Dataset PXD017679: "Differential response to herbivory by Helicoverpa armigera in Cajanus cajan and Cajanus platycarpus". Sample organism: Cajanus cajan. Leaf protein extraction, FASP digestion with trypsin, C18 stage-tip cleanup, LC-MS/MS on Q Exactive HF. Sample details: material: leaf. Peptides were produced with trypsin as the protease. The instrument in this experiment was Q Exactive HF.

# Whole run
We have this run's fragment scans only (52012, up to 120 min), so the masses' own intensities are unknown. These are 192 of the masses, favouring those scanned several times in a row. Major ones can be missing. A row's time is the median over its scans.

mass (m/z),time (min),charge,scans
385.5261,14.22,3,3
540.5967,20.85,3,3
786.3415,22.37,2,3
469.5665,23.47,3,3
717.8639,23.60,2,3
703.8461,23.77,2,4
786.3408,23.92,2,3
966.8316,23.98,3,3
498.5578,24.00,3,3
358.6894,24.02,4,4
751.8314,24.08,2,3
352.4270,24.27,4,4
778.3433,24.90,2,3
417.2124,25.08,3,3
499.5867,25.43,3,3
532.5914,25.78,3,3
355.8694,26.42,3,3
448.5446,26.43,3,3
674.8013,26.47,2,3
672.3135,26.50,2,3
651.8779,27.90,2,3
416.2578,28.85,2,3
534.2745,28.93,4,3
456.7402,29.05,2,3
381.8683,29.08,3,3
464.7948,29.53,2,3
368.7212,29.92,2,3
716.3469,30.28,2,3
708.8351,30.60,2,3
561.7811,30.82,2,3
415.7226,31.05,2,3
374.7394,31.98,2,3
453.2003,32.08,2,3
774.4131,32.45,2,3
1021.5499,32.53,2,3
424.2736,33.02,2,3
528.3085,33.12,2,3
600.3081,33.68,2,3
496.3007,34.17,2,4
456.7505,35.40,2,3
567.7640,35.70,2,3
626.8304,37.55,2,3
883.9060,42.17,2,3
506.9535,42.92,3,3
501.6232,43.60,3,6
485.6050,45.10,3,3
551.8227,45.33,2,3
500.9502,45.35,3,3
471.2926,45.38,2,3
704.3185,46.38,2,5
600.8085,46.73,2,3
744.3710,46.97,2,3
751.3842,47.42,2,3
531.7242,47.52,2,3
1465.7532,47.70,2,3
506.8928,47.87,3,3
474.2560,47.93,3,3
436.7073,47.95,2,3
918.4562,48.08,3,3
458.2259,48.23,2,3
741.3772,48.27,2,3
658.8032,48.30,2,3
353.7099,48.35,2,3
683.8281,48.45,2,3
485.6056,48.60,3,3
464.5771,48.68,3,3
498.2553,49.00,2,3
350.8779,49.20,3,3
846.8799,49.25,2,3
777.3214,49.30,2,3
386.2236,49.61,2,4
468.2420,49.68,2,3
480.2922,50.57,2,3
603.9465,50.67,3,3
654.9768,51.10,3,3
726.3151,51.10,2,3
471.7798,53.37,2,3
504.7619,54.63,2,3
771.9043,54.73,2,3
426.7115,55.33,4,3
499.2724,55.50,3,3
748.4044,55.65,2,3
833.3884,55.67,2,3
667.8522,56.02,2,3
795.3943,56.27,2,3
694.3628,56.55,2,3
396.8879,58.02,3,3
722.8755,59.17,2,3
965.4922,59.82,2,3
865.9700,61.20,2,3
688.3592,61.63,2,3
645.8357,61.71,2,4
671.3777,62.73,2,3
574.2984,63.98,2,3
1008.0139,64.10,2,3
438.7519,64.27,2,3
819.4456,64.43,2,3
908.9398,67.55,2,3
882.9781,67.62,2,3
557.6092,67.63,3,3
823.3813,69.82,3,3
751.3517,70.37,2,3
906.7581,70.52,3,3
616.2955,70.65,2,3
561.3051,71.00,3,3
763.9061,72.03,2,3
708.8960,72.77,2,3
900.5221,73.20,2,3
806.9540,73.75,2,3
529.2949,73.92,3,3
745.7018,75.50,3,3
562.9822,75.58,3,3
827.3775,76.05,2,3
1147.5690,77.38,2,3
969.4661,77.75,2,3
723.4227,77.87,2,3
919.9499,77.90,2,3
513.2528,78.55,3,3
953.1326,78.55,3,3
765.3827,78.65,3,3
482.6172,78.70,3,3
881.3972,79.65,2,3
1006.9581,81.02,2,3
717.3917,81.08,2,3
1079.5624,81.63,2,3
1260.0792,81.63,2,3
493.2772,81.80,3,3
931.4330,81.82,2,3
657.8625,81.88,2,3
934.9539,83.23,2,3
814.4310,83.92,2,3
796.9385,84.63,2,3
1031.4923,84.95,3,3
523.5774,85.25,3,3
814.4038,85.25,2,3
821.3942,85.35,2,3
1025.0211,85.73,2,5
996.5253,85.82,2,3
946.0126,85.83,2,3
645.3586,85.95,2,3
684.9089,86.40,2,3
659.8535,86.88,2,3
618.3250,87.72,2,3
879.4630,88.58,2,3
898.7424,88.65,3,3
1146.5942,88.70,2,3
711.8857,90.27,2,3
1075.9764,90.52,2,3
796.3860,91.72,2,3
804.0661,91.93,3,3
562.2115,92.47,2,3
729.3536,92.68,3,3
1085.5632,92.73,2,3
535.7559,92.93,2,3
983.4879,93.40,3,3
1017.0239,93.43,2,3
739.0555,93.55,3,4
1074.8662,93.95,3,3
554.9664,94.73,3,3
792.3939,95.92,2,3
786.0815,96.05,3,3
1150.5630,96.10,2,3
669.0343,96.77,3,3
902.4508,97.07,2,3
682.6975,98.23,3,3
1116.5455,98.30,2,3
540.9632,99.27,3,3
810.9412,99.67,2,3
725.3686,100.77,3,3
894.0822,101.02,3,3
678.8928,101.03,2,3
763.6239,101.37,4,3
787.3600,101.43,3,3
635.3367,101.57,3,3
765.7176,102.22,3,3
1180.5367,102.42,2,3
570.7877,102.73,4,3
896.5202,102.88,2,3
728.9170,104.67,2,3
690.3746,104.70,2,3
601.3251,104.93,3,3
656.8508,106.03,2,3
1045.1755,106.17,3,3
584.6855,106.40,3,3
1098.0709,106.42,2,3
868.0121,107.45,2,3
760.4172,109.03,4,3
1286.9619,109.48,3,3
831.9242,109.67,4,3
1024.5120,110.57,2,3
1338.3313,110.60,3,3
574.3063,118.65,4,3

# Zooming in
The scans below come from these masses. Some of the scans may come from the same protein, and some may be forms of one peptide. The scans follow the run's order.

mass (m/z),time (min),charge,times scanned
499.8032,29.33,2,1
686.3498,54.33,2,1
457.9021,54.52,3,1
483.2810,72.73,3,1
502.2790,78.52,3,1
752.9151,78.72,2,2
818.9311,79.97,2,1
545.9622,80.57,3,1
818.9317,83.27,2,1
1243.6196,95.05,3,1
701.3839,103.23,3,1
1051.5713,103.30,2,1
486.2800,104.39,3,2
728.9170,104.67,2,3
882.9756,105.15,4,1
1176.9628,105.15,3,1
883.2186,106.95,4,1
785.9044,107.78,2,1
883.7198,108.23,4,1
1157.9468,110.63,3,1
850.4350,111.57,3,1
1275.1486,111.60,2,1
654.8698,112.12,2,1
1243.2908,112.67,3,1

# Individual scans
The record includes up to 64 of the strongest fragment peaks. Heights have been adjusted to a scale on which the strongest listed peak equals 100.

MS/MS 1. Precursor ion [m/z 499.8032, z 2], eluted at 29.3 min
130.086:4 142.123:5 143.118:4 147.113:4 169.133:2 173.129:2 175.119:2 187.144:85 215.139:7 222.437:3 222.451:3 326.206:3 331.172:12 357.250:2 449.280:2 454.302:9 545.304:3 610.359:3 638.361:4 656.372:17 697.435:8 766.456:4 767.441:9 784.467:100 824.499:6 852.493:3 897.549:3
Interpretation: TISSRPPLK
ID confidence: 0.99
Close rivals: none
Fragment ions:
* 784.467 = y7
* 187.144 = a2
* 331.172 = int SSR
* 767.441 = y7-NH3
* 454.302 = y4
* 697.435 = y6
* 215.139 = b2
* 824.499 = a8
* 766.456 = y7-H2O
* 130.086 = y1-NH3
* 147.113 = y1
* 545.304 = b5
* 897.549 = y8
* 852.493 = b8
* 357.250 = y3
* 449.280 = y8²⁺

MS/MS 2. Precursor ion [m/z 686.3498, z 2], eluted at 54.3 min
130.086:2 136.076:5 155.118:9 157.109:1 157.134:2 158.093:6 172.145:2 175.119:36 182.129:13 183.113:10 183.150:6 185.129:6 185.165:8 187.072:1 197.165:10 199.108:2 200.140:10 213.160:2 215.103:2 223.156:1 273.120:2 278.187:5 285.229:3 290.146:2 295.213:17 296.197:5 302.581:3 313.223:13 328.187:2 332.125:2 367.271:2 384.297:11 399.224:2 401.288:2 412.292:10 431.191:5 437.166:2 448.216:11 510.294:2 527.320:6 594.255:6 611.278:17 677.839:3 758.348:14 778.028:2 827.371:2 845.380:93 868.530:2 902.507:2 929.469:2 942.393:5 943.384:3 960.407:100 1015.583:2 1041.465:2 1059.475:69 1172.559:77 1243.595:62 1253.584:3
Interpretation: KALVDSFYGTDR
ID confidence: 0.99
Close rivals: none
Fragment ions:
* 960.407 = y8
* 845.380 = y7
* 1172.559 = y10
* 1059.475 = y9
* 1243.595 = y11
* 175.119 = y1
* 295.213 = b3-H2O
* 611.278 = y5
* 758.348 = y6
* 313.223 = b3
* 182.129 = b2-H2O
* 384.297 = a4
* 448.216 = y4
* 183.113 = b2-NH3
* 412.292 = b4
* 200.140 = b2
* 185.165 = int LV-CO
* 185.129 = int AL
* 158.093 = y1-NH3
* 594.255 = y5-NH3
* 527.320 = b5
* 296.197 = b3-NH3
* 942.393 = y8-H2O
* 431.191 = y4-NH3
* 136.076 = immonium Y
* 677.839 = parent-NH3²⁺
* 943.384 = y8-NH3
* 285.229 = a3
* 213.160 = int LV
* 1041.465 = y9-H2O
* 172.145 = a2
* 827.371 = y7-H2O
* 290.146 = y2
* 437.166 = int YGTD
* 157.134 = int AL-CO
* 328.187 = int LVD
* 510.294 = b5-NH3
* 215.103 = int VD
* 273.120 = y2-NH3
* 399.224 = int ALVD
* 157.109 = y1-H2O

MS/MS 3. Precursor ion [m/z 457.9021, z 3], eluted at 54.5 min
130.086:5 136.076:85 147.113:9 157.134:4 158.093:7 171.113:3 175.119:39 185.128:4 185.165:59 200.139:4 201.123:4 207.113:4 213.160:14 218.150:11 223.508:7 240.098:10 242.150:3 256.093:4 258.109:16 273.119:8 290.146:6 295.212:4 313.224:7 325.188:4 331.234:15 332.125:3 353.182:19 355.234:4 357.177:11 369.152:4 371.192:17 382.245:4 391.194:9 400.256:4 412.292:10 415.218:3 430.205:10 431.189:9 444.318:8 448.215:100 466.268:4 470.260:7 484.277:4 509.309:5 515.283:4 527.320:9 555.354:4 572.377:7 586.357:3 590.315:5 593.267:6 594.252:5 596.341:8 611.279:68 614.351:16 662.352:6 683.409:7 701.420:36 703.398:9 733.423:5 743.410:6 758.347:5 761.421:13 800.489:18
The same neutral mass as scan 2, in a different charge state and at about the same time. Shared peaks include that scan's b3, b4, b5, y1, y2, y4, y5 and y6.
Interpretation: KALVDSFYGTDR
ID confidence: 0.99
Close rivals: none
Fragment ions:
* 448.215 = y4
* 136.076 = immonium Y
* 611.279 = y5
* 175.119 = y1
* 614.351 = b6
* 761.421 = b7
* 430.205 = y4-H2O
* 412.292 = b4
* 391.194 = y3
* 527.320 = b5
* 431.189 = y4-NH3
* 596.341 = b6-H2O
* 273.119 = y2-NH3
* 158.093 = y1-NH3
* 313.224 = b3
* 290.146 = y2
* 743.410 = b7-H2O
* 593.267 = y5-H2O
* 509.309 = b5-H2O
* 594.252 = y5-NH3
* 733.423 = a7
* 758.347 = y6
* 295.212 = b3-H2O
* 157.134 = int AL-CO
* 200.139 = b2
* 185.128 = int AL
* 586.357 = a6
* 415.218 = int LVDS
Probable co-eluting peptide: IVEQLLAK, 2+, precursor 457.29. Ions: y1 147.113, b2 213.160, y2 218.150, y3 331.234, y4 444.318, b4 470.260, y5 572.377, y6 701.420, y7 800.489

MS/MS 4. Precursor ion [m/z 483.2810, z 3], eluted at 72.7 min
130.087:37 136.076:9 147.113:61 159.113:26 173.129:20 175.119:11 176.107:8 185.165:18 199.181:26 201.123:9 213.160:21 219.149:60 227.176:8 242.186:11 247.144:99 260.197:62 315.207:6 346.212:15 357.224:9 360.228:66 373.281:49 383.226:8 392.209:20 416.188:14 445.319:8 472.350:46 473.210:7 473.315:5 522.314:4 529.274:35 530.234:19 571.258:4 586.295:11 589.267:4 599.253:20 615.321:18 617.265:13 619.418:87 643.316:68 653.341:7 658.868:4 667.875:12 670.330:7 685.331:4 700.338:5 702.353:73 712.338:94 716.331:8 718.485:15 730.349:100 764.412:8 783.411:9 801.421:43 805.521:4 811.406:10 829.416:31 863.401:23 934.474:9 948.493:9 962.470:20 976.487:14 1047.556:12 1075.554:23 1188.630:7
Interpretation: ISRGDGGSVFVLIK
ID confidence: 0.99
Close rivals: none
Fragment ions:
* 730.349 = b8
* 247.144 = int VF
* 712.338 = b8-H2O
* 619.418 = y5
* 702.353 = a8
* 643.316 = b7
* 360.228 = int FVL
* 260.197 = y2
* 147.113 = y1
* 219.149 = int VF-CO
* 373.281 = y3
* 472.350 = y4
* 801.421 = a9
* 130.087 = y1-NH3
* 529.274 = b5
* 829.416 = b9
* 199.181 = int LI-CO
* 1075.554 = b11
* 213.160 = int VL
* 173.129 = a2
* 185.165 = int VL-CO
* 615.321 = a7
* 718.485 = y6
* 346.212 = int VFV
* 416.188 = int SRGD
* 976.487 = b10
* 1047.556 = a11
* 667.875 = y13²⁺
* 242.186 = y2-H2O
* 586.295 = b6
* 811.406 = b9-H2O
* 201.123 = b2
* 357.224 = b3
* 948.493 = a10
* 227.176 = int LI
* 1188.630 = b12
* 473.315 = int FVLI
* 658.868 = y13-H2O²⁺
* 805.521 = y7

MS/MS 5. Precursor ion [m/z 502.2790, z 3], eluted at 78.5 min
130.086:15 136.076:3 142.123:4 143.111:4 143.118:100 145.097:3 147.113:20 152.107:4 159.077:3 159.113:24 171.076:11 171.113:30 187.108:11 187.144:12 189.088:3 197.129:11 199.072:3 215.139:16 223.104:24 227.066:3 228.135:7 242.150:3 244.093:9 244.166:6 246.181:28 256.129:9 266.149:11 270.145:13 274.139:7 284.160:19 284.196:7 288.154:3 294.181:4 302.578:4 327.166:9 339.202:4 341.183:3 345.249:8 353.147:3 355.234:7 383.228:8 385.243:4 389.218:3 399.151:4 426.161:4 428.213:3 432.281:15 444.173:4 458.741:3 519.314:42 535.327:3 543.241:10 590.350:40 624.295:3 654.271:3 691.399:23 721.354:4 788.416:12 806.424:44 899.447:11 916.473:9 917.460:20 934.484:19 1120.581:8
Interpretation: GILTSVQDTASSVVK
ID confidence: 0.99
Close rivals: none
Fragment ions:
* 143.118 = a2
* 806.424 = y8
* 519.314 = y5
* 590.350 = y6
* 171.113 = b2
* 246.181 = y2
* 159.113 = int SV-CO
* 691.399 = y7
* 917.460 = y9-NH3
* 147.113 = y1
* 934.484 = y9
* 215.139 = int LT
* 130.086 = y1-NH3
* 432.281 = y4
* 270.145 = int TSV-H2O
* 788.416 = y8-H2O
* 187.144 = int LT-CO
* 197.129 = int LT-H2O
* 171.076 = int TS-H2O
* 187.108 = int SV
* 244.093 = int QD
* 256.129 = int SSV-H2O
* 916.473 = y9-H2O
* 345.249 = y3
* 1120.581 = y11
* 274.139 = int SSV
* 284.196 = b3
* 228.135 = int VQ
* 385.243 = b4
* 288.154 = int TSV
* 189.088 = int TS
* 159.077 = int AS
* 458.741 = y9-H2O²⁺

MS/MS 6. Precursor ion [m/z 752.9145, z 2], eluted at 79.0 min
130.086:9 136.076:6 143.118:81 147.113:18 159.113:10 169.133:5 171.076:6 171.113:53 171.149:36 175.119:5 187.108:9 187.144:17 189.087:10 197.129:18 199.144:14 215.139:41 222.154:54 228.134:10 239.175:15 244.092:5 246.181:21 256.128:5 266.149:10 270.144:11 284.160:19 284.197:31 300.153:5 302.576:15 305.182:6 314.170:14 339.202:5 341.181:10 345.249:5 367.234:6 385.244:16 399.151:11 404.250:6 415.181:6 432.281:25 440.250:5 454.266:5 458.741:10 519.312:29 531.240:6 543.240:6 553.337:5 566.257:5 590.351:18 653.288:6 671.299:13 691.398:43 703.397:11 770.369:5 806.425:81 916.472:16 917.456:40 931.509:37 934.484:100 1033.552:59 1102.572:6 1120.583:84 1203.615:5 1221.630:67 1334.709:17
The same neutral mass as scan 5, at another charge and at about the same time. Shared peaks include that scan's y3, y4, y5, y6, y7, y8, y9 and y11.
Interpretation: GILTSVQDTASSVVK
ID confidence: 0.99
Close rivals: none
Fragment ions:
* 934.484 = y9
* 1120.583 = y11
* 806.425 = y8
* 143.118 = a2
* 1221.630 = y12
* 1033.552 = y10
* 171.113 = b2
* 691.398 = y7
* 215.139 = int LT
* 917.456 = y9-NH3
* 171.149 = int VV-CO
* 284.197 = b3
* 519.312 = y5
* 432.281 = y4
* 246.181 = y2
* 590.351 = y6
* 197.129 = int LT-H2O
* 147.113 = y1
* 187.144 = int LT-CO
* 1334.709 = y13
* 385.244 = b4
* 916.472 = y9-H2O
* 199.144 = int VV
* 159.113 = int SV-CO
* 228.134 = int VQ
* 189.087 = int TS
* 458.741 = y9-H2O²⁺
* 130.086 = y1-NH3
* 187.108 = int SV
* 367.234 = b4-H2O
* 1102.572 = y11-H2O
* 171.076 = int TS-H2O
* 1203.615 = y12-H2O
* 244.092 = int QD
* 345.249 = y3
* 553.337 = b6-H2O
* 454.266 = b5-H2O

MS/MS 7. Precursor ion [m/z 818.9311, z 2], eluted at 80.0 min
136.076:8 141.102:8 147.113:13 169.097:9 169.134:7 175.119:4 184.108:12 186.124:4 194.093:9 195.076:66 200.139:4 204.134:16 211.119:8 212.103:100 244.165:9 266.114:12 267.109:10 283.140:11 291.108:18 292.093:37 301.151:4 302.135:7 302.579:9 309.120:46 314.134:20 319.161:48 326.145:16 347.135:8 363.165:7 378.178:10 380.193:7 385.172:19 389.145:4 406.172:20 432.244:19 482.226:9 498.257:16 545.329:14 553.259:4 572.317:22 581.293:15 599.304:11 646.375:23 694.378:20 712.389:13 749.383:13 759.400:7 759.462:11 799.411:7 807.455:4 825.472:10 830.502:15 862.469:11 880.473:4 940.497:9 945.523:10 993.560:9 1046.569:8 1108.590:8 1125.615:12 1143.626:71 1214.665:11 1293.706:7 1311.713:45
Interpretation: NPNPAPTDALTLLN[Deamidated]GK
ID confidence: 0.99
Close rivals: none
Fragment ions:
* 212.103 = b2
* 1143.626 = y11
* 195.076 = b2-NH3
* 319.161 = y3
* 309.120 = b3-NH3
* 1311.713 = y13
* 646.375 = y6
* 572.317 = y11²⁺
* 314.134 = int PTD
* 406.172 = b4-NH3
* 432.244 = y4
* 385.172 = int APTD
* 204.134 = y2
* 326.145 = b3
* 498.257 = int PTDAL
* 830.502 = y8
* 545.329 = y5
* 147.113 = y1
* 184.108 = a2
* 1125.615 = y11-H2O
* 599.304 = int PTDALT
* 759.462 = y7
* 283.140 = int NPA
* 1214.665 = y12
* 945.523 = y9
* 169.097 = int PA
* 482.226 = int PAPTD
* 194.093 = b2-H2O
* 141.102 = int PA-CO
* 1046.569 = y10
* 380.193 = int PNPA
* 1293.706 = y13-H2O
* 302.135 = y3-NH3
* 553.259 = int PAPTDA
* 301.151 = y3-H2O
* 186.124 = y2-H2O

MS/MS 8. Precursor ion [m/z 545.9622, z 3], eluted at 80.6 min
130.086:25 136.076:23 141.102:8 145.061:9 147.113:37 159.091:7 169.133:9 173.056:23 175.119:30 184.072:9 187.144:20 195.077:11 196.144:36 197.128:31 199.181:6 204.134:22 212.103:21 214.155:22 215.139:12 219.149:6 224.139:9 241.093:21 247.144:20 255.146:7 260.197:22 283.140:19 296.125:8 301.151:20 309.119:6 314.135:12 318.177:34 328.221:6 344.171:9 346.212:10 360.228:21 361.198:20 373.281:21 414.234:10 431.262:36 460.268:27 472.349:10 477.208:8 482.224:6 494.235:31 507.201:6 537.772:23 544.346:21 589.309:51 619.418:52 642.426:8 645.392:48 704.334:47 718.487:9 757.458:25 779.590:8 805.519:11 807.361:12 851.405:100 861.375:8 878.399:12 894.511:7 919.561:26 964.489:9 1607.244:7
Compared with scan 7, this peptide measures about 0.98 Da lighter. The peaks in common include scan 7's b2, y1 and y2. Shifted by that mass: that scan's y3 to 318.177, y4 to 431.262, y5 to 544.346, y6 to 645.392.
Interpretation: NPNPAPTDALTLLNGK
ID confidence: 0.99
Close rivals: none
Fragment ions:
* 645.392 = y6
* 147.113 = y1
* 431.262 = y4
* 318.177 = y3
* 494.235 = b5
* 130.086 = y1-NH3
* 204.134 = y2
* 544.346 = y5
* 212.103 = b2
* 301.151 = y3-NH3
* 283.140 = int NPA
* 807.361 = b8
* 314.135 = int PTD
* 878.399 = b9
* 195.077 = b2-NH3
* 414.234 = y4-NH3
* 861.375 = b9-NH3
* 477.208 = b5-NH3
* 296.125 = int PTD-H2O
* 482.224 = int PAPTD
* 309.119 = b3-NH3
* 328.221 = int LTL
Probable co-eluting peptide: GDGGSVFVLIK, 2+, precursor 546.31. Ions: b2 173.056, y2 260.197, y3 373.281, y4 472.349, y5 619.418, y6 718.487, y7 805.519, y9 919.561

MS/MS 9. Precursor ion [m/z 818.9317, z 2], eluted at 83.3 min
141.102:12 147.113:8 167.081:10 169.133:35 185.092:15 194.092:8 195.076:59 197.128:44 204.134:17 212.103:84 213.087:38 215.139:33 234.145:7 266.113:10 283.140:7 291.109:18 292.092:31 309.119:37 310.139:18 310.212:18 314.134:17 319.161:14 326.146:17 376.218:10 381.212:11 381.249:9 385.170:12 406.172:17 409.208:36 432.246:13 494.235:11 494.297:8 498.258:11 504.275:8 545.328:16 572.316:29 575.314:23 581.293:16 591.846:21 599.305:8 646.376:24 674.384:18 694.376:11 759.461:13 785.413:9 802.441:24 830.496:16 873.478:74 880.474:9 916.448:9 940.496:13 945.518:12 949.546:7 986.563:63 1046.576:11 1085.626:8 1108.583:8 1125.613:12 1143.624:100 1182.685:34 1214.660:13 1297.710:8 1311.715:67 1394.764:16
The same precursor as scan 7, but 3 min later. Shared peaks include that scan's y7, y8, y9, y10, y11, y11²⁺, y12 and y13.
Interpretation: NPNPAPTDALTLLN[Deamidated]GK
ID confidence: 0.99
Close rivals: none
Fragment ions:
* 1143.624 = y11
* 212.103 = b2
* 1311.715 = y13
* 195.076 = b2-NH3
* 197.128 = int LT-H2O
* 309.119 = b3-NH3
* 215.139 = int LT
* 572.316 = y11²⁺
* 646.376 = y6
* 406.172 = b4-NH3
* 204.134 = y2
* 314.134 = int PTD
* 326.146 = b3
* 830.496 = y8
* 545.328 = y5
* 319.161 = y3
* 759.461 = y7
* 1214.660 = y12
* 432.246 = y4
* 1125.613 = y11-H2O
* 945.518 = y9
* 385.170 = int APTD
* 1046.576 = y10
* 498.258 = int PTDAL
* 494.235 = b5
* 599.305 = int PTDALT
* 147.113 = y1
* 194.092 = b2-H2O
* 283.140 = int NPA

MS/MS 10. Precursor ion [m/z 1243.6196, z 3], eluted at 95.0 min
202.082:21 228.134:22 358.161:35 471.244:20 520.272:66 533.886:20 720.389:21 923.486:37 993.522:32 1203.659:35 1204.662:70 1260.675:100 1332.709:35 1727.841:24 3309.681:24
Interpretation: VEEISQTIDSQN[Deamidated]FTVQNSVQFAGPLATTSISTNAK with an M+2 precursor
ID confidence: 0.20
Close rivals: VEEISQTIDSQNFTVQN[Deamidated]SVQFAGPLATTSISTNAK with an M+2 precursor (0.20); VEEISQTIDSQNFTVQNSVQ[Deamidated]FAGPLATTSISTNAK with an M+2 precursor (0.05); anything else (0.55)
Fragment ions (top candidate):
* 1260.675 = y13
* 1204.662 = y12 isotope
* 520.272 = y5
* 1203.659 = y12
* 358.161 = b3
* 993.522 = y10
* 228.134 = int VQ
* 720.389 = y7
* 202.082 = int NS
* 471.244 = b4

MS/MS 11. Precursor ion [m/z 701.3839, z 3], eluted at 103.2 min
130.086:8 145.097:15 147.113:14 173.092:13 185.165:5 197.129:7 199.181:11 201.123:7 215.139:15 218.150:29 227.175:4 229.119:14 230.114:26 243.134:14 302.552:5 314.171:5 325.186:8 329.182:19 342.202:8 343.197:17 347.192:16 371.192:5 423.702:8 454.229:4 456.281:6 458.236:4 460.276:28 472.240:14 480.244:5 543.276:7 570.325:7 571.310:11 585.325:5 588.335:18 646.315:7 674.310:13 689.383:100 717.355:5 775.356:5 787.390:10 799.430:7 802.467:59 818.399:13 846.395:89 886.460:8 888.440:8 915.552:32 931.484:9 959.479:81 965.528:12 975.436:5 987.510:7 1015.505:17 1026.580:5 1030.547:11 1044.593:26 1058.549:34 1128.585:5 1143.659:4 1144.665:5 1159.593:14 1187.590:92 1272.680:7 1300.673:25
Interpretation: unassigned

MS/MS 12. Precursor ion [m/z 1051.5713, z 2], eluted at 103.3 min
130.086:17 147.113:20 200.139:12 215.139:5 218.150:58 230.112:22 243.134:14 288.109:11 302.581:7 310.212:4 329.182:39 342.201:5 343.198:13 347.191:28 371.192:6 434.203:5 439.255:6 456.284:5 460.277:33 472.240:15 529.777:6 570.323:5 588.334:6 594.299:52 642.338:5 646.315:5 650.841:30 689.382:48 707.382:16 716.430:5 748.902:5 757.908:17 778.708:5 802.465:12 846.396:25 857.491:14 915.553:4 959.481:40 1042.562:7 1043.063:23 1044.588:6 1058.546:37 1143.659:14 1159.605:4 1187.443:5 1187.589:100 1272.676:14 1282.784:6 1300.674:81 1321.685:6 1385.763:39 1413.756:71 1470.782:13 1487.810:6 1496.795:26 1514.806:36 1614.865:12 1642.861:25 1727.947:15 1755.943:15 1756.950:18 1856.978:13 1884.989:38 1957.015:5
Interpretation: ASSE[Methyl]TRAEIVELITQLEAK
ID confidence: 0.75
Close rivals: ASSETR[Methyl]AEIVELITQLEAK (0.10); anything else (0.15)
Fragment ions (top candidate):
* 1187.589 = b11
* 1300.674 = b12
* 1413.756 = b13
* 218.150 = y2
* 594.299 = b11²⁺
* 689.382 = y6
* 959.481 = b9
* 329.182 = y3-H2O
* 1385.763 = a13
* 1884.989 = b17
* 1058.546 = b10
* 1514.806 = b14
* 460.277 = y4
* 650.841 = b12²⁺
* 347.191 = y3
* 1496.795 = b14-H2O
* 1642.861 = b15
* 846.396 = b8
* 1043.063 = parent-NH3²⁺
* 230.112 = int TQ
* 147.113 = y1
* 1756.950 = b16 isotope
* 757.908 = b14²⁺
* 130.086 = y1-NH3
* 707.382 = b13²⁺
* 472.240 = int TQLE
* 1727.947 = a16
* 1755.943 = b16
* 1143.659 = y10
* 1272.676 = a12
* 243.134 = int EI
* 857.491 = y15²⁺
* 343.198 = int ITQ
* 1614.865 = a15
* 802.465 = y7
* 200.139 = y2-H2O
* 1042.562 = parent-H2O²⁺
* 1044.588 = y9
* 588.334 = y5
* 371.192 = int QLE
* 529.777 = b10²⁺
* 215.139 = int IT
* 456.284 = int LITQ
* 342.201 = int EIV
* 748.902 = b14-H2O²⁺
* 646.315 = b6
* 570.323 = y5-H2O
* 915.553 = y8

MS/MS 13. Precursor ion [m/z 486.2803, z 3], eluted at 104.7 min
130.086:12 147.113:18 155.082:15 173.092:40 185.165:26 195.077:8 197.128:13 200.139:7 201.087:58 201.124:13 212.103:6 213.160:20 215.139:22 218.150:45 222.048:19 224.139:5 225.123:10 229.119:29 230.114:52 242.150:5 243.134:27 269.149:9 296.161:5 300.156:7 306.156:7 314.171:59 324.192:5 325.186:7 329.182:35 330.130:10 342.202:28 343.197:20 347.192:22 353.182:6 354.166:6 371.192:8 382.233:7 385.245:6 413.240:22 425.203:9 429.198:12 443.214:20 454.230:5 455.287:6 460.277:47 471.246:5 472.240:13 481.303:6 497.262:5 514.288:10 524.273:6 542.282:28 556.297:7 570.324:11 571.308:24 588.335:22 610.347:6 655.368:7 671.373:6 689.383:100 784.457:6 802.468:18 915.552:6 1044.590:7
Interpretation: AEIVELITQLEAK
ID confidence: 0.99
Close rivals: none
Fragment ions:
* 689.383 = y6
* 314.171 = b3
* 201.087 = b2
* 230.114 = int TQ
* 460.277 = y4
* 218.150 = y2
* 173.092 = a2
* 329.182 = y3-H2O
* 229.119 = int VE
* 342.202 = int EIV
* 542.282 = b5
* 243.134 = int EI
* 185.165 = int IV-CO
* 571.308 = y5-NH3
* 413.240 = b4
* 347.192 = y3
* 588.335 = y5
* 215.139 = int IT
* 343.197 = int ITQ
* 213.160 = int IV
* 147.113 = y1
* 802.468 = y7
* 201.124 = y2-NH3
* 197.128 = int IT-H2O
* 472.240 = int TQLE
* 130.086 = y1-NH3
* 570.324 = y5-H2O
* 225.123 = int EI-H2O
* 514.288 = y9-NH3²⁺
* 371.192 = int QLE
* 655.368 = b6
* 200.139 = y2-H2O
* 1044.590 = y9
* 325.186 = int ITQ-H2O
* 524.273 = b5-H2O
* 353.182 = int QLE-H2O
* 385.245 = a4
* 455.287 = int IVEL
* 915.552 = y8
* 212.103 = int TQ-H2O
* 784.457 = y7-H2O
* 671.373 = y6-H2O
* 296.161 = b3-H2O
* 242.150 = int QL
* 324.192 = int EIV-H2O
* 471.246 = int EIVE

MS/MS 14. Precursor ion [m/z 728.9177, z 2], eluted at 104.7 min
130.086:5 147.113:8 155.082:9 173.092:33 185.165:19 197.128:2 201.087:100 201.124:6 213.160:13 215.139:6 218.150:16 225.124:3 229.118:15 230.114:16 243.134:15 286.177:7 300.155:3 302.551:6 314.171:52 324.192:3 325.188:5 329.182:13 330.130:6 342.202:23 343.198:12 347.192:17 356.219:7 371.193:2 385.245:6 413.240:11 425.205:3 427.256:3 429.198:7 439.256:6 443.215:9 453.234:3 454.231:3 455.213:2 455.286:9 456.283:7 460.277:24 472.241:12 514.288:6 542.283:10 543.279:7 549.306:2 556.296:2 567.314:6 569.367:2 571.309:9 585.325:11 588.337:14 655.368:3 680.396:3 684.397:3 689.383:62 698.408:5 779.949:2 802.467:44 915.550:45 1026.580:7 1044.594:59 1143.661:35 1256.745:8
Same neutral mass as scan 13, in a different charge state and at about the same time. The peaks in common include that scan's y2, y3, y4, y5, y6, y7, y8 and y9.
Interpretation: AEIVELITQLEAK
ID confidence: 0.99
Close rivals: none
Fragment ions:
* 201.087 = b2
* 689.383 = y6
* 1044.594 = y9
* 314.171 = b3
* 915.550 = y8
* 802.467 = y7
* 1143.661 = y10
* 173.092 = a2
* 460.277 = y4
* 342.202 = int EIV
* 185.165 = int IV-CO
* 347.192 = y3
* 218.150 = y2
* 230.114 = int TQ
* 243.134 = int EI
* 229.118 = int VE
* 588.337 = y5
* 329.182 = y3-H2O
* 213.160 = int IV
* 472.241 = int TQLE
* 343.198 = int ITQ
* 413.240 = b4
* 542.283 = b5
* 571.309 = y5-NH3
* 455.286 = int IVEL
* 147.113 = y1
* 1256.745 = y11
* 286.177 = a3
* 356.219 = int ELI
* 1026.580 = y9-H2O
* 456.283 = int LITQ
* 215.139 = int IT
* 385.245 = a4
* 514.288 = y9-NH3²⁺
* 201.124 = y2-NH3
* 130.086 = y1-NH3
* 325.188 = int ITQ-H2O
* 324.192 = int EIV-H2O
* 225.124 = int EI-H2O
* 655.368 = b6
* 684.397 = y12-H2O²⁺
* 371.193 = int QLE
* 197.128 = int IT-H2O

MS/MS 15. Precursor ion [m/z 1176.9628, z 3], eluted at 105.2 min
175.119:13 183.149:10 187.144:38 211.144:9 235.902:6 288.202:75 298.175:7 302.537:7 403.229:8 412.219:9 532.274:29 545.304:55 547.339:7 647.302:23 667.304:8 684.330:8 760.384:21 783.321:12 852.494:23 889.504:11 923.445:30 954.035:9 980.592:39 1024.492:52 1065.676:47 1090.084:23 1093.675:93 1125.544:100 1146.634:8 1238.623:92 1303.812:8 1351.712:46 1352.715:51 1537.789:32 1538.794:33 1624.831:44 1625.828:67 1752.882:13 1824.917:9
Interpretation: TISSRPPLKIPISNSNAQSWLLTTYLDEDLR
ID confidence: 0.99
Close rivals: none
Fragment ions:
* 1125.544 = y9
* 1093.675 = b10
* 1238.623 = y10
* 288.202 = y2
* 1625.828 = y13 isotope
* 545.304 = b5
* 1024.492 = y8
* 1352.715 = y11 isotope
* 1065.676 = a10
* 1351.712 = y11
* 1624.831 = y13
* 980.592 = b9
* 187.144 = a2
* 1538.794 = y12 isotope
* 1537.789 = y12
* 923.445 = y7
* 532.274 = y4
* 852.494 = b8
* 647.302 = y5
* 760.384 = y6
* 175.119 = y1
* 1752.882 = y14
* 183.149 = int PL-CO
* 412.219 = int PISN
* 211.144 = int PL
* 1303.812 = b12
* 403.229 = y3
* 298.175 = int PIS
* 547.339 = b10²⁺

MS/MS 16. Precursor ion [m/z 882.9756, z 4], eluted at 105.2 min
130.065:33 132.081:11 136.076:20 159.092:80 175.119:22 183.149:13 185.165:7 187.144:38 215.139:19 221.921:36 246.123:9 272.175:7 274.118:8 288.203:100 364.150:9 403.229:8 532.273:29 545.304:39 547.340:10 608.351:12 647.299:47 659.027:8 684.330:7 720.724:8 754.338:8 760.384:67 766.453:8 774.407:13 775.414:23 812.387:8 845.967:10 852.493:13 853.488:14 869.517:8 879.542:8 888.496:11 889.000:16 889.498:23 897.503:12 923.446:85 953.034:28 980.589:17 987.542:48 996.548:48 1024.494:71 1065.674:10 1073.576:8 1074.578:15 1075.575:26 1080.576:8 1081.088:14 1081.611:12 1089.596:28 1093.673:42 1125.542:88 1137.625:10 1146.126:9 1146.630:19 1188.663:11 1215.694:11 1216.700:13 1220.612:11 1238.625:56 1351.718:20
The same neutral mass as scan 15, in a different charge state and at about the same time. The peaks in common include scan 15's y4, y5, y6, y7, y8, y9, y10 and y11.
Interpretation: TISSRPPLKIPISNSNAQSWLLTTYLDEDLR
ID confidence: 0.99
Close rivals: none
Fragment ions:
* 288.203 = y2
* 1125.542 = y9
* 923.446 = y7
* 159.092 = immonium W
* 1024.494 = y8
* 760.384 = y6
* 1238.625 = y10
* 996.548 = b19²⁺
* 987.542 = b19-H2O²⁺
* 647.299 = y5
* 1093.673 = b10
* 545.304 = b5
* 187.144 = a2
* 532.273 = y4
* 953.034 = b18²⁺
* 1089.596 = b20²⁺
* 889.498 = b17²⁺ isotope
* 175.119 = y1
* 1351.718 = y11
* 136.076 = immonium Y
* 1146.630 = b21²⁺ isotope
* 215.139 = b2
* 980.589 = b9
* 889.000 = b17²⁺
* 853.488 = b16²⁺
* 852.493 = b8
* 1220.612 = y10-H2O
* 1065.674 = a10
* 547.340 = b10²⁺
* 1137.625 = b21-NH3²⁺
* 1146.126 = b21²⁺
* 246.123 = int SW-CO
* 403.229 = y3
* 274.118 = int SW
* 1080.576 = b20-H2O²⁺

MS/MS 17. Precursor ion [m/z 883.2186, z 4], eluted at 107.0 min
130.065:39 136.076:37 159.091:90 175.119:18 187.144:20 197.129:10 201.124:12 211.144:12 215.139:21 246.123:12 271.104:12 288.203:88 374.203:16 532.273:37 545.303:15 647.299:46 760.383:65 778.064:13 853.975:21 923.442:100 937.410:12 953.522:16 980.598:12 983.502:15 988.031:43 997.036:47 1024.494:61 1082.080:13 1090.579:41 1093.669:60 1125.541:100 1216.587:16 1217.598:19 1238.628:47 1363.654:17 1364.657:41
Interpretation: TISSRPPLKIPISN[Deamidated]SNAQSWLLTTYLDEDLR
ID confidence: 0.45
Close rivals: TISSRPPLKIPISNSN[Deamidated]AQSWLLTTYLDEDLR (0.45)
Fragment ions (top candidate):
* 923.442 = y7
* 1125.541 = y9
* 159.091 = immonium W
* 288.203 = y2
* 760.383 = y6
* 1024.494 = y8
* 1093.669 = b10
* 997.036 = b19²⁺
* 1238.628 = y10
* 647.299 = y5
* 988.031 = b19-H2O²⁺
* 532.273 = y4
* 136.076 = immonium Y
* 215.139 = b2
* 853.975 = b16²⁺
* 187.144 = a2
* 175.119 = y1
* 953.522 = b18²⁺
* 545.303 = b5
* 211.144 = int PL
* 201.124 = int IS
* 197.129 = b2-H2O

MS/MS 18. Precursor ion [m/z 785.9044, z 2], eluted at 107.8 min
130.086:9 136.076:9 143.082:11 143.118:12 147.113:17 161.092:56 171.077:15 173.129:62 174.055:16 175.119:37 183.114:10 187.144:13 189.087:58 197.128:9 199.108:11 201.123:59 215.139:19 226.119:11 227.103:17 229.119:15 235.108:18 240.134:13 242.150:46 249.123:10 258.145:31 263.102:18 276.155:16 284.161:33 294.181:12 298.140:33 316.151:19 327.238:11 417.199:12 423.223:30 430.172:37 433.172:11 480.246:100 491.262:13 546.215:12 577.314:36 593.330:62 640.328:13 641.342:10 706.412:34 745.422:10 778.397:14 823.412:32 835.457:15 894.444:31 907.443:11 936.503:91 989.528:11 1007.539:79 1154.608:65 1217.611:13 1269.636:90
Interpretation: TSIDFATELLGFEK
ID confidence: 0.99
Close rivals: none
Fragment ions:
* 480.246 = y4
* 936.503 = y8
* 1269.636 = y11
* 1007.539 = y9
* 1154.608 = y10
* 173.129 = int SI-CO
* 593.330 = y5
* 201.123 = int SI
* 189.087 = b2
* 161.092 = a2
* 706.412 = y6
* 284.161 = b3-H2O
* 298.140 = int SID-H2O
* 258.145 = y2-H2O
* 423.223 = y3
* 316.151 = int SID
* 263.102 = int DF
* 235.108 = int DF-CO
* 147.113 = y1
* 276.155 = y2
* 171.077 = b2-H2O
* 229.119 = int ID
* 835.457 = y7
* 417.199 = b4
* 989.528 = y9-H2O
* 183.114 = int SI-H2O
* 130.086 = y1-NH3

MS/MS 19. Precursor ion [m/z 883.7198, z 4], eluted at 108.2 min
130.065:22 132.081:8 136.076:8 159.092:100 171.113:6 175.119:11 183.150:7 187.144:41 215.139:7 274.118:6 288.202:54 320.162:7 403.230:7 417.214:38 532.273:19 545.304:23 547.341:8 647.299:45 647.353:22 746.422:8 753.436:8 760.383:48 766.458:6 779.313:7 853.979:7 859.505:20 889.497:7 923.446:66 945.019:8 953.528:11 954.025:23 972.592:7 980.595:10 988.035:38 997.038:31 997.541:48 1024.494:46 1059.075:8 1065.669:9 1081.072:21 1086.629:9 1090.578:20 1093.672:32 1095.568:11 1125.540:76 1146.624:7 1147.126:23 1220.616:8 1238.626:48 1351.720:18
Interpretation: TISSRPPLKIPISN[Deamidated]SNAQSWLLTTYLDEDLR with an M+2 precursor
ID confidence: 0.75
Close rivals: TISSRPPLKIPISNSN[Deamidated]AQSWLLTTYLDEDLR with an M+2 precursor (0.15)
Fragment ions (top candidate):
* 159.092 = immonium W
* 1125.540 = y9
* 923.446 = y7
* 288.202 = y2
* 760.383 = y6
* 997.541 = b19²⁺ isotope
* 1238.626 = y10
* 1024.494 = y8
* 647.299 = y5
* 187.144 = a2
* 988.035 = b19-H2O²⁺
* 1093.672 = b10
* 997.038 = b19²⁺
* 1147.126 = b21²⁺ isotope
* 545.304 = b5
* 954.025 = b18²⁺ isotope
* 1081.072 = b20-H2O²⁺
* 532.273 = y4
* 1351.720 = y11
* 953.528 = b18²⁺
* 175.119 = y1
* 980.595 = b9
* 547.341 = b10²⁺
* 753.436 = b14²⁺
* 136.076 = immonium Y
* 1220.616 = y10-H2O
* 1146.624 = b21²⁺
* 215.139 = b2
* 889.497 = b17²⁺
* 403.230 = y3
* 853.979 = b16²⁺
* 274.118 = int SW

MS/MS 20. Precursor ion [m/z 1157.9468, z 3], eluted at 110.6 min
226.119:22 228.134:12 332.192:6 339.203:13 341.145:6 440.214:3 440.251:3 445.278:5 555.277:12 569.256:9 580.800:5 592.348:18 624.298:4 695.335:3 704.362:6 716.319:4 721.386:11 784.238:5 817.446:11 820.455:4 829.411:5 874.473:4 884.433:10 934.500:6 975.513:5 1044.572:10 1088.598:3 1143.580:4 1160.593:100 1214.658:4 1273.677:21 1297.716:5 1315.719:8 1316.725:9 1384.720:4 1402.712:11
Interpretation: VQIKFEEGIIGTPQLTDSLEIPENVEFLGQK
ID confidence: 0.90
Close rivals: none
Fragment ions:
* 1160.593 = y10
* 226.119 = int PQ
* 1273.677 = y11
* 592.348 = y5
* 339.203 = int PQL
* 555.277 = int PQLTD
* 228.134 = b2
* 1402.712 = y12
* 721.386 = y6
* 1044.572 = b9
* 569.256 = int PENVE
* 1316.725 = b12 isotope
* 1315.719 = b12
* 332.192 = y3
* 934.500 = y8
* 704.362 = y6-NH3
* 341.145 = int PEN
* 580.800 = y10²⁺
* 1297.716 = b12-H2O
* 445.278 = y4
* 874.473 = b7
* 820.455 = y7
* 716.319 = int PENVEF
* 1384.720 = y12-H2O
* 440.251 = int TPQL
* 440.214 = int PENV

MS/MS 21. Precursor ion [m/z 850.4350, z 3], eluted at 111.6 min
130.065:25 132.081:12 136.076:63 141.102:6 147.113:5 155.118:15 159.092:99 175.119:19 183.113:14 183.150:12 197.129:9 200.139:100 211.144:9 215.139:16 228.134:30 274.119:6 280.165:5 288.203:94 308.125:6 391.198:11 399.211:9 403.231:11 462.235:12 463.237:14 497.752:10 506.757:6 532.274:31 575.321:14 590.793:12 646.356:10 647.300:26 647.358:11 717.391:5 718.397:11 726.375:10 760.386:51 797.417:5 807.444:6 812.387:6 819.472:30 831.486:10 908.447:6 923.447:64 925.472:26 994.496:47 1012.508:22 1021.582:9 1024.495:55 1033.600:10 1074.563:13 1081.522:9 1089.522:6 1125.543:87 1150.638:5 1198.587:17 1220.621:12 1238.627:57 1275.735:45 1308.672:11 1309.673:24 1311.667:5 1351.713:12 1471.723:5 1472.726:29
Relative to scan 15, the neutral mass is about 979.58 Da lighter. Shared peaks include scan 15's y4, y5, y6, y7, y8, y9, y10 and y11.
Interpretation: IPISNSNAQSWLLTTYLDEDLR
ID confidence: 0.99
Close rivals: none
Fragment ions:
* 159.092 = immonium W
* 288.203 = y2
* 1125.543 = y9
* 923.447 = y7
* 136.076 = immonium Y
* 1238.627 = y10
* 1024.495 = y8
* 760.386 = y6
* 994.496 = b10-H2O
* 532.274 = y4
* 647.300 = y5
* 925.472 = b9
* 1012.508 = b10
* 175.119 = y1
* 1198.587 = b11
* 215.139 = int LT
* 183.150 = a2
* 1351.713 = y11
* 1220.621 = y10-H2O
* 403.231 = y3
* 726.375 = b7
* 211.144 = b2
* 197.129 = int LT-H2O
* 908.447 = b9-NH3
* 274.119 = int SW
* 1311.667 = b12
* 797.417 = b8
Probable co-eluting peptide: NIYSFNELAALWEK, 2+, precursor 849.43. Ions: y1 147.113, b2 228.134, b3 391.198, y3 462.235, y4 575.321, y5 646.356, y6 717.391

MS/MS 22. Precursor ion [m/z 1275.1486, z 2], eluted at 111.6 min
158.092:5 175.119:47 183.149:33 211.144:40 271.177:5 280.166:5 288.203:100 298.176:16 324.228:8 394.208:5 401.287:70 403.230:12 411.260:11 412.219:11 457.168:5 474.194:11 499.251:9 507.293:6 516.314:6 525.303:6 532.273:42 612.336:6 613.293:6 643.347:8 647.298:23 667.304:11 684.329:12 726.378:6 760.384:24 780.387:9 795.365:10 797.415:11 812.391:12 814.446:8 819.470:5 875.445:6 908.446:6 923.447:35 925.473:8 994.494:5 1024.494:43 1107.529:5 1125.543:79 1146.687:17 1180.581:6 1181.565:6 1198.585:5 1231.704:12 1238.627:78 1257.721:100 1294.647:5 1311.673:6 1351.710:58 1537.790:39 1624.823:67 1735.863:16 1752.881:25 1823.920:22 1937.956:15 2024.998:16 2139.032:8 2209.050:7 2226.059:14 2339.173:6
The same neutral mass as scan 21, at another charge and at about the same time. Recurring here: that scan's y4, y5, y6, y7, y8, y9, y10 and y11.
Interpretation: IPISNSNAQSWLLTTYLDEDLR
ID confidence: 0.99
Close rivals: none
Fragment ions:
* 288.203 = y2
* 1125.543 = y9
* 1238.627 = y10
* 1624.823 = y13
* 1351.710 = y11
* 175.119 = y1
* 1024.494 = y8
* 532.273 = y4
* 211.144 = b2
* 1537.790 = y12
* 923.447 = y7
* 183.149 = a2
* 1752.881 = y14
* 760.384 = y6
* 647.298 = y5
* 1823.920 = y15
* 2024.998 = y17
* 1735.863 = y14-NH3
* 298.176 = int PIS
* 1937.956 = y16
* 2226.059 = y19
* 403.230 = y3
* 797.415 = b8
* 411.260 = b4
* 412.219 = int PISN
* 499.251 = int PISNS
* 780.387 = b8-NH3
* 324.228 = b3
* 2139.032 = y18
* 925.473 = b9
* 2209.050 = y19-NH3
* 525.303 = b5
* 612.336 = b6
* 613.293 = int PISNSN
* 1311.673 = b12
* 1181.565 = b11-NH3
* 908.446 = b9-NH3
* 726.378 = b7
* 507.293 = b5-H2O
* 1180.581 = b11-H2O
* 994.494 = b10-H2O
* 280.166 = int PIS-H2O
* 1198.585 = b11
* 1294.647 = b12-NH3
* 271.177 = y2-NH3
* 158.092 = y1-NH3
* 1107.529 = y9-H2O

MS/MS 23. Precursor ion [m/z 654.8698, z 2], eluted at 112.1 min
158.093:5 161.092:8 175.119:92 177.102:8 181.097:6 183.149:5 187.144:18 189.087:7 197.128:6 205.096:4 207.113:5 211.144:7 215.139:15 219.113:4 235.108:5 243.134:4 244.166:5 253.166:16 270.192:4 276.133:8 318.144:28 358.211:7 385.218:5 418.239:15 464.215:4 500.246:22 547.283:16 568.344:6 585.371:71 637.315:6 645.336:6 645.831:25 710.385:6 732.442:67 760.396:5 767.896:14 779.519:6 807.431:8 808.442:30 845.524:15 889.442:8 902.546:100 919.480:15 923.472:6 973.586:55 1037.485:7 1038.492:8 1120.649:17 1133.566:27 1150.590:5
Interpretation: TSFAGLFPLLSR
ID confidence: 0.99
Close rivals: none
Fragment ions:
* 902.546 = y8
* 175.119 = y1
* 585.371 = y5
* 732.442 = y6
* 973.586 = y9
* 318.144 = b3-H2O
* 1120.649 = y10
* 845.524 = y7
* 161.092 = a2
* 276.133 = int FAG
* 211.144 = int PL
* 189.087 = b2
* 358.211 = y3-NH3
* 568.344 = y5-NH3
* 183.149 = int PL-CO
* 158.093 = y1-NH3
* 207.113 = int SF-CO
* 235.108 = int SF
* 219.113 = int FA
* 464.215 = b5

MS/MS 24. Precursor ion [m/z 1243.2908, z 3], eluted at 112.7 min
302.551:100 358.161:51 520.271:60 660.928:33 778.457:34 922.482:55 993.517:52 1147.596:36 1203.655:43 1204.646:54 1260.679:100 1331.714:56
Interpretation: VEEISQTIDSQNFTVQNSVQFAGPLATTSISTNAK with an M+2 precursor
ID confidence: 0.60
Close rivals: anything else (0.40)
Fragment ions:
* 1260.679 = y13
* 520.271 = y5
* 1331.714 = y14
* 922.482 = y9
* 993.517 = y10
* 358.161 = b3
* 1203.655 = y12

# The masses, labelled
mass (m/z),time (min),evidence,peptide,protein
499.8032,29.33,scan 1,TISSRPPLK,Plastid lipid-associated protein/fibrillin conserved domain-containing protein (A0A151T6N6)
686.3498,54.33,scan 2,KALVDSFYGTDR,Plastid lipid-associated protein/fibrillin conserved domain-containing protein (A0A151T6N6)
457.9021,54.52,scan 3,KALVDSFYGTDR,Plastid lipid-associated protein/fibrillin conserved domain-containing protein (A0A151T6N6)
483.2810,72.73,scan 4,ISRGDGGSVFVLIK,Plastid lipid-associated protein/fibrillin conserved domain-containing protein (A0A151T6N6)
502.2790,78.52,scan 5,GILTSVQDTASSVVK,Plastid lipid-associated protein/fibrillin conserved domain-containing protein (A0A151T6N6)
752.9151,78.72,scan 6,GILTSVQDTASSVVK,Plastid lipid-associated protein/fibrillin conserved domain-containing protein (A0A151T6N6)
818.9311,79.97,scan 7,NPNPAPTDALTLLN[Deamidated]GK,Plastid lipid-associated protein/fibrillin conserved domain-containing protein (A0A151T6N6)
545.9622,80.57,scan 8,NPNPAPTDALTLLNGK,Plastid lipid-associated protein/fibrillin conserved domain-containing protein (A0A151T6N6)
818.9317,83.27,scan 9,NPNPAPTDALTLLN[Deamidated]GK,Plastid lipid-associated protein/fibrillin conserved domain-containing protein (A0A151T6N6)
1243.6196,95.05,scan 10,VEEISQTIDSQN[Deamidated]FTVQNSVQFAGPLATTSISTNAK with an M+2 precursor (only a guess),"Plastid lipid-associated protein/fibrillin conserved domain-containing protein (A0A151T6N6), if the peptide is right"
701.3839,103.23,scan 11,unknown,-
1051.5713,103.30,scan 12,ASSE[Methyl]TRAEIVELITQLEAK (site uncertain),Plastid lipid-associated protein/fibrillin conserved domain-containing protein (A0A151T6N6)
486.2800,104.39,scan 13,AEIVELITQLEAK,Plastid lipid-associated protein/fibrillin conserved domain-containing protein (A0A151T6N6)
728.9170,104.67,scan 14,AEIVELITQLEAK,Plastid lipid-associated protein/fibrillin conserved domain-containing protein (A0A151T6N6)
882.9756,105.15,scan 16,TISSRPPLKIPISNSNAQSWLLTTYLDEDLR,Plastid lipid-associated protein/fibrillin conserved domain-containing protein (A0A151T6N6)
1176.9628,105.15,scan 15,TISSRPPLKIPISNSNAQSWLLTTYLDEDLR,Plastid lipid-associated protein/fibrillin conserved domain-containing protein (A0A151T6N6)
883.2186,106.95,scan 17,TISSRPPLKIPISN[Deamidated]SNAQSWLLTTYLDEDLR (site uncertain),Plastid lipid-associated protein/fibrillin conserved domain-containing protein (A0A151T6N6)
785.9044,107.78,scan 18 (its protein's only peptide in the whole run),TSIDFATELLGFEK,GDSL esterase/lipase At1g29670 family (A0A151R1P7) (rests on one peptide)
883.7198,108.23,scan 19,TISSRPPLKIPISN[Deamidated]SNAQSWLLTTYLDEDLR with an M+2 precursor (uncertain),Plastid lipid-associated protein/fibrillin conserved domain-containing protein (A0A151T6N6)
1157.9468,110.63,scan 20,VQIKFEEGIIGTPQLTDSLEIPENVEFLGQK,Plastid lipid-associated protein/fibrillin conserved domain-containing protein (A0A151T6N6)
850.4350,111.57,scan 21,IPISNSNAQSWLLTTYLDEDLR,Plastid lipid-associated protein/fibrillin conserved domain-containing protein (A0A151T6N6)
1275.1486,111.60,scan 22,IPISNSNAQSWLLTTYLDEDLR,Plastid lipid-associated protein/fibrillin conserved domain-containing protein (A0A151T6N6)
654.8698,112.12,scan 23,TSFAGLFPLLSR,Plastid lipid-associated protein/fibrillin conserved domain-containing protein (A0A151T6N6)
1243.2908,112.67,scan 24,VEEISQTIDSQNFTVQNSVQFAGPLATTSISTNAK with an M+2 precursor (uncertain),"Plastid lipid-associated protein/fibrillin conserved domain-containing protein (A0A151T6N6), if the peptide is right"

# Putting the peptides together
- Scans 1, 2, 3, 4, 5, 6, 7, 8, 9, 12, 13, 14, 15, 16, 17, 19, 20, 21, 22 and 23: 11 peptides of Plastid lipid-associated protein/fibrillin conserved domain-containing protein (KK1_017258, A0A151T6N6). These scans cover residues 88-99, 103-137, 143-154, 205-235 and 243-302 of its 310 residues. Scans 10 and 24 may belong here too.